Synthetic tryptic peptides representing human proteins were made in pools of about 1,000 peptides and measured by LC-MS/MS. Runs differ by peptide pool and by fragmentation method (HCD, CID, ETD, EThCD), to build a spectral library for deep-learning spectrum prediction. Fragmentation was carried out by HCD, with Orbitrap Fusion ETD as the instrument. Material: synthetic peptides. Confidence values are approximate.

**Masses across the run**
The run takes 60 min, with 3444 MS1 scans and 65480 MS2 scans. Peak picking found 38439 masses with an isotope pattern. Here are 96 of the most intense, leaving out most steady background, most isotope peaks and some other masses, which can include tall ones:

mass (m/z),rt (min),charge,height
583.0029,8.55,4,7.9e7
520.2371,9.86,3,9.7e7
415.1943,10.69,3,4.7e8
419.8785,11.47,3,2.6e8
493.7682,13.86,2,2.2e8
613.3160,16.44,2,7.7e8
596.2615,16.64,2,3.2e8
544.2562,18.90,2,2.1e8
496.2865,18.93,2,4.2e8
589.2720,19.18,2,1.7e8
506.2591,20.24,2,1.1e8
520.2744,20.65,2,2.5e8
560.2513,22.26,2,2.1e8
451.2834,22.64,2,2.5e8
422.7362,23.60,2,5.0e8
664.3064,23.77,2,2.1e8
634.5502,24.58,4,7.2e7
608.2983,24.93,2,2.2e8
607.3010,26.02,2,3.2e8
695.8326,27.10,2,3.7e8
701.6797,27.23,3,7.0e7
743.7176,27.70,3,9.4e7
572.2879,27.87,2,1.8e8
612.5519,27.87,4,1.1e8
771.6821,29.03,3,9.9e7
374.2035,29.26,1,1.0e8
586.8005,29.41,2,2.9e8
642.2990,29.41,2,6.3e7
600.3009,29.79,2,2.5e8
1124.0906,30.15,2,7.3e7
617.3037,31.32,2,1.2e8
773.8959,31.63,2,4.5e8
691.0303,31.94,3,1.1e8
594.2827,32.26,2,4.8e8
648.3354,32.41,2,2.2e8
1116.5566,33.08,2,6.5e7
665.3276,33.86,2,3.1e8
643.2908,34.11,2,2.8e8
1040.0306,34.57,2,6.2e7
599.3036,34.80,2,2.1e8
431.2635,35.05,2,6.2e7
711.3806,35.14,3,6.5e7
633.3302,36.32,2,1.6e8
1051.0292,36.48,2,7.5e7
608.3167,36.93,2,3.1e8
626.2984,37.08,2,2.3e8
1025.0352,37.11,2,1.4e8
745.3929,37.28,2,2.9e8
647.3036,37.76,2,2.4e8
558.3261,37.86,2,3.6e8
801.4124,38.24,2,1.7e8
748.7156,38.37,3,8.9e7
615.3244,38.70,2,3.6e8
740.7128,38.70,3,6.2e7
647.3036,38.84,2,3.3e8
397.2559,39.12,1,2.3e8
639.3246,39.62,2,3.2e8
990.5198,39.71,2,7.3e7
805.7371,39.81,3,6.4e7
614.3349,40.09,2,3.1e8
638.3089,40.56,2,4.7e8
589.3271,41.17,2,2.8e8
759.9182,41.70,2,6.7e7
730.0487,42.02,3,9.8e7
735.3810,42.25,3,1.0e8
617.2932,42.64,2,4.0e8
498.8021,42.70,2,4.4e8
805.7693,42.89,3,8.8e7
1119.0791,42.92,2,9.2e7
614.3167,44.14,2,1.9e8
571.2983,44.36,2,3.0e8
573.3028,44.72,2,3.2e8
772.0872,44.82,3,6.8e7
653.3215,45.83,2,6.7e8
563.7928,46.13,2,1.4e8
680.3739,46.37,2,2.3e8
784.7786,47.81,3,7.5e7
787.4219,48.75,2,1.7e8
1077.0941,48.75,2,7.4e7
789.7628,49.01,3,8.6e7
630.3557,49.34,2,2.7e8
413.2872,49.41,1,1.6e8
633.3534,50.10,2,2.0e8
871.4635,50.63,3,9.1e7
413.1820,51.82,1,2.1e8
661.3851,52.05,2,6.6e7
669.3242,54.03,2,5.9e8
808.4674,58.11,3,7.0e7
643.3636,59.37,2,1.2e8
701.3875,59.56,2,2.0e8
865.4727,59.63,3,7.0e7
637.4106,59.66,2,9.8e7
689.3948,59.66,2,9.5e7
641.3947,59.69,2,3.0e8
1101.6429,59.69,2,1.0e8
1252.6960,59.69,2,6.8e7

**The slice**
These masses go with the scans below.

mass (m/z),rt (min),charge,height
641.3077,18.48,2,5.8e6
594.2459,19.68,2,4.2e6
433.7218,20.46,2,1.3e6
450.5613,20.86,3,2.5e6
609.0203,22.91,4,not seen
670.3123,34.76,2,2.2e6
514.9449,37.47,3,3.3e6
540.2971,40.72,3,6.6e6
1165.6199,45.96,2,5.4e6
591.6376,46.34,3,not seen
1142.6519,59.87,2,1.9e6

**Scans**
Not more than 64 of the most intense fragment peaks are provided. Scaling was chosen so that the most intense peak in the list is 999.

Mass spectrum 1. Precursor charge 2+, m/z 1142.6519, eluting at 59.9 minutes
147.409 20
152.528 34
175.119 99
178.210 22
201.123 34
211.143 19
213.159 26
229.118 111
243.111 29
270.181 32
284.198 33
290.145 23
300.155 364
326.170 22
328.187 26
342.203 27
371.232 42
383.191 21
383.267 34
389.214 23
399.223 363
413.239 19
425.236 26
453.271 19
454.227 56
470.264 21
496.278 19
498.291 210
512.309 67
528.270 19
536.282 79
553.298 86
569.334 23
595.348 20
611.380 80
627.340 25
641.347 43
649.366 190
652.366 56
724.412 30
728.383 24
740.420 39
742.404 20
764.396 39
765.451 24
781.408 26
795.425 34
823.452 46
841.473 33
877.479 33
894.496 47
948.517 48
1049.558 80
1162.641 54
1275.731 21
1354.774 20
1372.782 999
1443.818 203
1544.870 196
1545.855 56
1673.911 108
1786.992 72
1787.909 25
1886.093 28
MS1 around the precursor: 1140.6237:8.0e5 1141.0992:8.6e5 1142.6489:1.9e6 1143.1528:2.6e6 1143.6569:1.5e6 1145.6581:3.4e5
First choice: DLAVVLETAPILTALDIFVDR (0.90)
Peak assignments: [(175.119, "y1"), (201.123, "a2"), (211.143, "PI internal"), (213.159, "VL internal"), (229.118, "b2"), (270.181, "AVV internal"), (284.198, "LAV internal"), (290.145, "y2"), (300.155, "b3"), (342.203, "VLE internal"), (371.232, "a4"), (383.267, "LAVV internal"), (389.214, "y3"), (399.223, "b4"), (413.239, "ALDI internal"), (498.291, "b5"), (536.282, "y4"), (611.380, "b6"), (649.366, "y5"), (740.420, "b7"), (764.396, "y6"), (823.452, "b8-H2O"), (841.473, "b8"), (877.479, "y7"), (894.496, "b9-H2O"), (948.517, "y8"), (1049.558, "y9"), (1162.641, "y10"), (1275.731, "y11"), (1354.774, "y12-H2O"), (1372.782, "y12"), (1443.818, "y13"), (1544.870, "y14"), (1545.855, "y14+i"), (1673.911, "y15"), (1786.992, "y16")]

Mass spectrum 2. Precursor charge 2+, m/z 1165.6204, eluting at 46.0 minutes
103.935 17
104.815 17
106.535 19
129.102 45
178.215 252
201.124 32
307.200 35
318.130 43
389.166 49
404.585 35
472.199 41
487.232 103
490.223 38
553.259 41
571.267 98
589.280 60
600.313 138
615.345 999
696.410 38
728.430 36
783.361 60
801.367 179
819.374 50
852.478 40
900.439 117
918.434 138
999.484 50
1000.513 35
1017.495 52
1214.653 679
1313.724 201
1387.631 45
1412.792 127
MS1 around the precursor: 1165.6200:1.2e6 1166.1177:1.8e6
First choice: ATTDTVTEVVVPFNQIPGNSLK (0.90)
Peak assignments: [(129.102, "y1-H2O"), (201.124, "TV internal"), (318.130, "TTD internal"), (389.166, "b4"), (472.199, "b5-H2O"), (487.232, "PFNQ internal"), (490.223, "b5"), (571.267, "b6-H2O"), (589.280, "b6"), (600.313, "PFNQI internal"), (615.345, "y6"), (728.430, "y7"), (801.367, "b8-H2O"), (819.374, "b8"), (900.439, "b9-H2O"), (918.434, "b9"), (999.484, "b10-H2O"), (1017.495, "b10"), (1214.653, "y11"), (1313.724, "y12"), (1412.792, "y13")]

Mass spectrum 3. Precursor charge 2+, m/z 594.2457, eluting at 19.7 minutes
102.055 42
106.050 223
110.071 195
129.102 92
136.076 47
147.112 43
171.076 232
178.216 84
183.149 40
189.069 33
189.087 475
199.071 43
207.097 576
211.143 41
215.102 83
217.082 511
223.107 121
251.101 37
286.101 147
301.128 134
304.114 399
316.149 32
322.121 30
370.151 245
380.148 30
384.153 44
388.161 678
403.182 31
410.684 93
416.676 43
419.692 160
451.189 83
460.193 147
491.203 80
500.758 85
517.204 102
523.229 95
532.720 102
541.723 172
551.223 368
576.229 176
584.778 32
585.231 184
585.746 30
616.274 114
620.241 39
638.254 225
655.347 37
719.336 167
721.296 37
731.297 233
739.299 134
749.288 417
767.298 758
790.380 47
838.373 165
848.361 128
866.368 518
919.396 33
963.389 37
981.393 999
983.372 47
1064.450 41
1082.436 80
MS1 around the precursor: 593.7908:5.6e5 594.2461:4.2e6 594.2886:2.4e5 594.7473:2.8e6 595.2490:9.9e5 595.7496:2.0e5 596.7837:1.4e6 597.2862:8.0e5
First choice: SYHYSEVDTS (0.99)
Peak assignments: [(102.055, "immonium E"), (106.050, "y1"), (110.071, "immonium H"), (136.076, "immonium Y"), (189.087, "y2-H2O"), (199.071, "SE-H2O internal"), (207.097, "y2"), (215.102, "VD internal"), (217.082, "SE internal"), (223.107, "a2"), (251.101, "b2"), (301.128, "YH internal"), (304.114, "y3-H2O"), (316.149, "SEV internal"), (322.121, "y3"), (370.151, "b3-H2O"), (380.148, "YSE internal"), (384.153, "b6^2"), (388.161, "b3"), (403.182, "y4-H2O"), (460.193, "y8-H2O^2"), (491.203, "b8^2"), (517.204, "HYSE internal"), (523.229, "a4"), (532.720, "b9-H2O^2"), (541.723, "b9^2"), (551.223, "b4"), (585.231, "p-H2O^2"), (620.241, "b5-H2O"), (638.254, "b5"), (739.299, "a6"), (749.288, "b6-H2O"), (767.298, "b6"), (838.373, "a7"), (848.361, "b7-H2O"), (866.368, "b7"), (963.389, "b8-H2O"), (981.393, "b8"), (1082.436, "b9")]

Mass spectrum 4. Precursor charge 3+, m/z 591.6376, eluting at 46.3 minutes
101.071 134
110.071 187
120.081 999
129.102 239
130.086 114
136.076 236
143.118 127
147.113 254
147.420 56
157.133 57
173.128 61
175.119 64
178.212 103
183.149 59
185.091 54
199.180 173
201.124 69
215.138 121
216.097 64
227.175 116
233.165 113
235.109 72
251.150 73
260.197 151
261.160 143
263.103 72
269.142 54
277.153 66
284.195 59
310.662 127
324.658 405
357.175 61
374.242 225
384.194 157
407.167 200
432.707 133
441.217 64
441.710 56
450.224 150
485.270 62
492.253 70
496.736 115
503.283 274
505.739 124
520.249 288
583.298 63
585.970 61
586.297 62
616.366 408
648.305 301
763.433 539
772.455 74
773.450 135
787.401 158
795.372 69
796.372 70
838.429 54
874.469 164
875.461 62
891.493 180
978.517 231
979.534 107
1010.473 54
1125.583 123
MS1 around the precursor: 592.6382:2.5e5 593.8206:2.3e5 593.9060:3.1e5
First choice: PDGHLQFSQFLENLK (0.99)
Peak assignments: [(101.071, "immonium Q"), (110.071, "immonium H"), (120.081, "immonium F"), (129.102, "y1-H2O"), (130.086, "y1-NH3"), (147.113, "y1"), (185.091, "a2"), (216.097, "SQ internal"), (233.165, "FL-CO internal"), (235.109, "FS internal"), (251.150, "HL internal"), (260.197, "y2"), (261.160, "FL internal"), (324.658, "b6^2"), (357.175, "LEN internal"), (374.242, "y3"), (407.167, "b4"), (432.707, "b8-H2O^2"), (441.710, "b8^2"), (485.270, "y4-H2O"), (492.253, "a5"), (496.736, "b9-H2O^2"), (503.283, "y4"), (505.739, "b9^2"), (520.249, "b5"), (585.970, "p-NH3^3"), (586.297, "p-NH3^3+i"), (616.366, "y5"), (648.305, "b6"), (763.433, "y6"), (795.372, "b7"), (796.372, "b7+i"), (838.429, "y14^2"), (874.469, "y7-NH3"), (875.461, "y7-NH3+i"), (891.493, "y7"), (978.517, "y8"), (979.534, "y8+i"), (1010.473, "b9"), (1125.583, "y9")]

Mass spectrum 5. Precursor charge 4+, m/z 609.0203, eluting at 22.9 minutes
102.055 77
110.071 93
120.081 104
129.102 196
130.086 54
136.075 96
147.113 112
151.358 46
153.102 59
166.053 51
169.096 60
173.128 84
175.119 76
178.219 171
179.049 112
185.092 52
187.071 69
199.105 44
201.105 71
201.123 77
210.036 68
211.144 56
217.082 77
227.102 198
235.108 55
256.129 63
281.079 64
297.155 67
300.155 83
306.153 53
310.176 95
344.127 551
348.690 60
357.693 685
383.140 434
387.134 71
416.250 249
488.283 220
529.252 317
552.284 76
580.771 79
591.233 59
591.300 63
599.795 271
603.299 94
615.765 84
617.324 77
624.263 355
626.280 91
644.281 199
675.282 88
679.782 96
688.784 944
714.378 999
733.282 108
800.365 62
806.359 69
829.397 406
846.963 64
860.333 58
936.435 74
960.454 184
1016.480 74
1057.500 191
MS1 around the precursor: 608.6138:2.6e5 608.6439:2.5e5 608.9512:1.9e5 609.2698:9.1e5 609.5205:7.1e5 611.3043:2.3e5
First choice: PAHNSHPTTC(+57.02)SGEPMDPEEIAR (0.99)
Peak assignments: [(102.055, "immonium E"), (110.071, "immonium H"), (169.096, "b2"), (175.119, "y1"), (187.071, "GE internal"), (199.105, "PT internal"), (227.102, "EP internal"), (300.155, "PTT internal"), (306.153, "b3"), (344.127, "PMD internal"), (348.690, "y6-H2O^2"), (357.693, "y6^2"), (488.283, "y4"), (529.252, "y9^2"), (617.324, "y5"), (624.263, "b12^2"), (626.280, "b6-H2O"), (644.281, "b6"), (679.782, "b13-H2O^2"), (688.784, "b13^2"), (714.378, "y6"), (829.397, "y7"), (960.454, "y8"), (1057.500, "y9")]

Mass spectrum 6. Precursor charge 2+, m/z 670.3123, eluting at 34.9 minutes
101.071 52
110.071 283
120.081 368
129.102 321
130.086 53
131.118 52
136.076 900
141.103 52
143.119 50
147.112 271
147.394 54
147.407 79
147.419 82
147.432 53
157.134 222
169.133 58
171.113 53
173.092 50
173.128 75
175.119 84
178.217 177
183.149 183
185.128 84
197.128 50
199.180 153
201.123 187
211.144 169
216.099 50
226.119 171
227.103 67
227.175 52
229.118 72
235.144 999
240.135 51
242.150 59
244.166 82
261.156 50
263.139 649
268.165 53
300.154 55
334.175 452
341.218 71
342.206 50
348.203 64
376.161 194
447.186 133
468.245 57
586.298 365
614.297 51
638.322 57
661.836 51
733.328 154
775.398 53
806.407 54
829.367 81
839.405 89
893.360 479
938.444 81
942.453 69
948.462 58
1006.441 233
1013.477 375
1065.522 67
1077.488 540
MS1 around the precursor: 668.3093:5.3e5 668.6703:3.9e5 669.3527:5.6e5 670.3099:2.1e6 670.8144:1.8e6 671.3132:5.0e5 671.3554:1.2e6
First choice: none found

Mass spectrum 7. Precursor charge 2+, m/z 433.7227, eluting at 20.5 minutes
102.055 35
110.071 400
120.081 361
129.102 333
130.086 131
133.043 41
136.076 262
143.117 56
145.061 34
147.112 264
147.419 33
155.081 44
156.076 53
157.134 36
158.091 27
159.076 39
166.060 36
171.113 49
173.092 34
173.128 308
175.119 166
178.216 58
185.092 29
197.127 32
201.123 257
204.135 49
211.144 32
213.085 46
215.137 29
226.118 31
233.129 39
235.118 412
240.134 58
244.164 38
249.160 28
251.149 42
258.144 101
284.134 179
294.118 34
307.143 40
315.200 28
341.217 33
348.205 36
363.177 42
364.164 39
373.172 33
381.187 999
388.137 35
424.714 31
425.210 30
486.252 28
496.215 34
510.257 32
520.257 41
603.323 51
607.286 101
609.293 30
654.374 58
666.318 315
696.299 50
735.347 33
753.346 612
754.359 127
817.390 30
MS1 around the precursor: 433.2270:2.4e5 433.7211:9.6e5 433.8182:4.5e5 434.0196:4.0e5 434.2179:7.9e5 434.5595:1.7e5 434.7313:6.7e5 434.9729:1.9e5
First choice: ISGLDPHQ (0.99)
Peak assignments: [(110.071, "immonium H"), (143.117, "GL-CO internal"), (145.061, "SG internal"), (171.113, "GL internal"), (173.128, "a2"), (185.092, "DP-CO internal"), (201.123, "b2"), (213.085, "DP internal"), (235.118, "PH internal"), (240.134, "b3-H2O"), (258.144, "b3"), (284.134, "y2"), (363.177, "y3-H2O"), (364.164, "y3-NH3"), (373.172, "SGLD internal"), (381.187, "y3"), (424.714, "p-H2O^2"), (425.210, "p-NH3^2"), (486.252, "b5"), (496.215, "y4"), (609.293, "y5"), (666.318, "y6"), (735.347, "y7-H2O"), (753.346, "y7"), (754.359, "y7+i")]

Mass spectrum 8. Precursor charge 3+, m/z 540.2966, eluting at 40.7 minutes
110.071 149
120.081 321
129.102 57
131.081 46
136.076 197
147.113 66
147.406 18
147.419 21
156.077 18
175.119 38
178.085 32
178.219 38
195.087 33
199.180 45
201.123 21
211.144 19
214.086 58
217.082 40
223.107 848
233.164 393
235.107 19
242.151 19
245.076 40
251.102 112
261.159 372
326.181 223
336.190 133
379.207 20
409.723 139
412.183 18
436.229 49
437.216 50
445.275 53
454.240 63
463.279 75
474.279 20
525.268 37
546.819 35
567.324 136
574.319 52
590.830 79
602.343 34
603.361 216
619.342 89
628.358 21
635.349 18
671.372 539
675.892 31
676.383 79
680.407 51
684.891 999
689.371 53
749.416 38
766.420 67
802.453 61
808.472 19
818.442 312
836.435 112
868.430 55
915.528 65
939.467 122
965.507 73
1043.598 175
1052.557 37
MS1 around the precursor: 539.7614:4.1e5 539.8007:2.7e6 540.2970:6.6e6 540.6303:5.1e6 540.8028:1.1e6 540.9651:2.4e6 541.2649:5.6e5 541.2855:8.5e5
First choice: SYYLRGAGALLQHGL (0.99)
Peak assignments: [(110.071, "immonium H"), (136.076, "immonium Y"), (195.087, "HG internal"), (223.107, "a2"), (242.151, "LQ internal"), (251.102, "b2"), (326.181, "y3"), (379.207, "LQH internal"), (436.229, "y4-H2O"), (437.216, "y4-NH3"), (454.240, "y4"), (546.819, "y11^2"), (567.324, "y5"), (574.319, "b11-H2O^2"), (603.361, "y12^2"), (676.383, "y13-NH3^2"), (680.407, "y6"), (684.891, "y13^2"), (766.420, "y14^2"), (808.472, "y8"), (868.430, "b8"), (939.467, "b9"), (1052.557, "b10")]

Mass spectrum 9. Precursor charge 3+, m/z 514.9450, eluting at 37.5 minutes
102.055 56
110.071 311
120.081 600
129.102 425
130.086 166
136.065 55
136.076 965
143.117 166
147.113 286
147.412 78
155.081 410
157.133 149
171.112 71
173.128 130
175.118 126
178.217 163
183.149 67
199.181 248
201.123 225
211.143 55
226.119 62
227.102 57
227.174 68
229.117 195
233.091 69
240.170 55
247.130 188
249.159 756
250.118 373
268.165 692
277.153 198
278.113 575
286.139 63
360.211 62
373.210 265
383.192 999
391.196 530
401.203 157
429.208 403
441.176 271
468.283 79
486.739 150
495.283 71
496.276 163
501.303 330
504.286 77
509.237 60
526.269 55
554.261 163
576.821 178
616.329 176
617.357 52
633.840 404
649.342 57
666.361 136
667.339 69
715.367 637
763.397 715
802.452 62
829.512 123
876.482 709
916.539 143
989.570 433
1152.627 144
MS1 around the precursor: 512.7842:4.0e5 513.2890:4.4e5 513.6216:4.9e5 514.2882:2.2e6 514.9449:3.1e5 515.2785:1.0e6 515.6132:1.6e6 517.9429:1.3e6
First choice: IYNYLIFDKPEK (0.99)
Peak assignments: [(102.055, "immonium E"), (120.081, "immonium F"), (129.102, "y1-H2O"), (130.086, "y1-NH3"), (136.076, "immonium Y"), (147.113, "y1"), (199.181, "LI-CO internal"), (227.102, "PE internal"), (227.174, "LI internal"), (249.159, "a2"), (250.118, "YN-CO internal"), (277.153, "b2"), (278.113, "YN internal"), (373.210, "y3"), (391.196, "b3"), (441.176, "YNY internal"), (495.283, "y8^2"), (501.303, "y4"), (504.286, "NYLI internal"), (526.269, "a4"), (554.261, "b4"), (576.821, "y9^2"), (616.329, "y5"), (633.840, "y10^2"), (649.342, "b5-H2O"), (667.339, "b5"), (715.367, "y11^2"), (763.397, "y6"), (876.482, "y7"), (989.570, "y8"), (1152.627, "y9")]

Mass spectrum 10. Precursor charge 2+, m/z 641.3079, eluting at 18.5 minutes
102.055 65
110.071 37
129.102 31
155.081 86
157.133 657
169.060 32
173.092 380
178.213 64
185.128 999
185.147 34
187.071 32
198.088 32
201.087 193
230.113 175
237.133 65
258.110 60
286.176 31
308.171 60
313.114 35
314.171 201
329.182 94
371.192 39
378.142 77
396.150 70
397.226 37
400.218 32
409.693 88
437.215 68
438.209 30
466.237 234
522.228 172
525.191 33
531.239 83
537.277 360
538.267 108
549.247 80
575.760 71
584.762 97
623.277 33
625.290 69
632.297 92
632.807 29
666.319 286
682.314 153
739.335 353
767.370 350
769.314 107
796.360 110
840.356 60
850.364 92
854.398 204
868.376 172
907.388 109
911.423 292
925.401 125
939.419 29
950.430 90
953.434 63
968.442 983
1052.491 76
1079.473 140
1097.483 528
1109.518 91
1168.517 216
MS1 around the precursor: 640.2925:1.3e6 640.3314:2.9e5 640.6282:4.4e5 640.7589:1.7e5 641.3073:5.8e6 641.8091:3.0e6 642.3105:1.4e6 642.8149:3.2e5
First choice: LAEGGSTEAHVGPG (0.99)
Peak assignments: [(102.055, "immonium E"), (110.071, "immonium H"), (155.081, "y2-H2O"), (157.133, "a2"), (169.060, "EG-H2O internal"), (173.092, "y2"), (185.128, "b2"), (187.071, "EG internal"), (201.087, "AE internal"), (230.113, "y3"), (237.133, "HV internal"), (258.110, "AEG internal"), (286.176, "a3"), (308.171, "AHV internal"), (314.171, "b3"), (329.182, "y4"), (371.192, "b4"), (437.215, "EAHV internal"), (466.237, "y5"), (537.277, "y6"), (549.247, "y12^2"), (575.760, "y13-H2O^2"), (584.762, "y13^2"), (632.297, "p-H2O^2"), (632.807, "p-H2O^2+i"), (666.319, "y7"), (767.370, "y8"), (854.398, "y9"), (911.423, "y10"), (950.430, "y11-H2O"), (953.434, "b10"), (968.442, "y11"), (1052.491, "b11"), (1079.473, "y12-H2O"), (1097.483, "y12"), (1109.518, "b12"), (1168.517, "y13")]

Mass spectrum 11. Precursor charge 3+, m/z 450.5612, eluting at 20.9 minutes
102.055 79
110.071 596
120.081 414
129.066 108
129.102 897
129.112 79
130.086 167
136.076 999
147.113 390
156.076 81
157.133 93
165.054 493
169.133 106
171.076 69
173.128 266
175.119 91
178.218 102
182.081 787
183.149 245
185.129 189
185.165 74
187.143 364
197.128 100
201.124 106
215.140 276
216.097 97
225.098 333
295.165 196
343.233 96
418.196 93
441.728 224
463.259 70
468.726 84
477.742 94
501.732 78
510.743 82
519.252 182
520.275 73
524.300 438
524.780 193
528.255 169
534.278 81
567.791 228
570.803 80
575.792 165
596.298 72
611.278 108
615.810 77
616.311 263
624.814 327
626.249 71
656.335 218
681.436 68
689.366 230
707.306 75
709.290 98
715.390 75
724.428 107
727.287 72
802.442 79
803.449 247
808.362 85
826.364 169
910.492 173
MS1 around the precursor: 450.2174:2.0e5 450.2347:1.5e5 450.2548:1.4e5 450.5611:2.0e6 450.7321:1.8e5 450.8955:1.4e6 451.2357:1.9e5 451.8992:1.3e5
First choice: TNSHGETVKTLY (0.99)
Peak assignments: [(102.055, "immonium E"), (110.071, "immonium H"), (136.076, "immonium Y"), (173.128, "TV-CO internal"), (182.081, "y1"), (187.143, "TL-CO internal"), (197.128, "TL-H2O internal"), (201.124, "TV internal"), (215.140, "TL internal"), (216.097, "b2"), (225.098, "SH internal"), (295.165, "y2"), (343.233, "KTL internal"), (468.726, "b9-H2O^2"), (477.742, "b9^2"), (519.252, "b10-H2O^2"), (524.300, "y4"), (528.255, "b10^2"), (567.791, "y10^2"), (575.792, "b11-H2O^2"), (615.810, "y11-H2O^2"), (616.311, "y11-NH3^2"), (624.814, "y11^2"), (626.249, "b6"), (709.290, "b7-H2O"), (724.428, "y6"), (727.287, "b7"), (808.362, "b8-H2O"), (826.364, "b8"), (910.492, "y8")]

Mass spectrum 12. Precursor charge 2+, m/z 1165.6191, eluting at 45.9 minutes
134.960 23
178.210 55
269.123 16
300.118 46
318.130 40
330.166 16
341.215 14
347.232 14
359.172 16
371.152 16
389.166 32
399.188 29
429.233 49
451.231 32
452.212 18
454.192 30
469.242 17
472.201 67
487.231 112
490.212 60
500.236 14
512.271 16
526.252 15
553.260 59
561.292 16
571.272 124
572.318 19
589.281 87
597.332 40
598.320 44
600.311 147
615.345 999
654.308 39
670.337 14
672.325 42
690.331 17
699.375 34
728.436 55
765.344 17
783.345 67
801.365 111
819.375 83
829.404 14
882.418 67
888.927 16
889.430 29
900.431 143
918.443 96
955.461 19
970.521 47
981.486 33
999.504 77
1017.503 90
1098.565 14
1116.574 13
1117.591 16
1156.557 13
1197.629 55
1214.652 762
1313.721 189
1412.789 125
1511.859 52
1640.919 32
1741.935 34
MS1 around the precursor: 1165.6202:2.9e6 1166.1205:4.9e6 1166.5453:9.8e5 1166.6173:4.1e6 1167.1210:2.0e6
Same precursor as scan 2 and at about the same time. Shared peaks include scan 2's b8, b9, b10, y6, y7, y11, y12 and y13.
First choice: ATTDTVTEVVVPFNQIPGNSLK (0.99)
Peak assignments: [(269.123, "PGN internal"), (300.118, "TTD-H2O internal"), (318.130, "TTD internal"), (330.166, "VTE internal"), (347.232, "y3"), (359.172, "PFN internal"), (371.152, "b4-H2O"), (389.166, "b4"), (429.233, "VTEV internal"), (469.242, "PGNSL internal"), (472.201, "b5-H2O"), (487.231, "PFNQ internal"), (490.212, "b5"), (561.292, "a6"), (571.272, "b6-H2O"), (589.281, "b6"), (597.332, "y6-H2O"), (598.320, "y6-NH3"), (600.311, "PFNQI internal"), (615.345, "y6"), (672.325, "b7-H2O"), (690.331, "b7"), (728.436, "y7"), (801.365, "b8-H2O"), (819.375, "b8"), (900.431, "b9-H2O"), (918.443, "b9"), (970.521, "y9"), (999.504, "b10-H2O"), (1017.503, "b10"), (1098.565, "b11-H2O"), (1116.574, "b11"), (1117.591, "y10"), (1197.629, "y11-NH3"), (1214.652, "y11"), (1313.721, "y12"), (1412.789, "y13"), (1511.859, "y14"), (1640.919, "y15"), (1741.935, "y16")]

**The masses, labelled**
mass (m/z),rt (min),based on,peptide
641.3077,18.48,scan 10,LAEGGSTEAHVGPG
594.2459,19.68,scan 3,SYHYSEVDTS
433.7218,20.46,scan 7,ISGLDPHQ
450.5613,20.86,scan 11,TNSHGETVKTLY
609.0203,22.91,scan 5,PAHNSHPTTC(+57.02)SGEPMDPEEIAR
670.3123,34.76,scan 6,not assigned
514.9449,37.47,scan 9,IYNYLIFDKPEK
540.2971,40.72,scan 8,SYYLRGAGALLQHGL
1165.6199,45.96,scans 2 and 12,ATTDTVTEVVVPFNQIPGNSLK
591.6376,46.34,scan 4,PDGHLQFSQFLENLK
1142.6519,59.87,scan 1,DLAVVLETAPILTALDIFVDR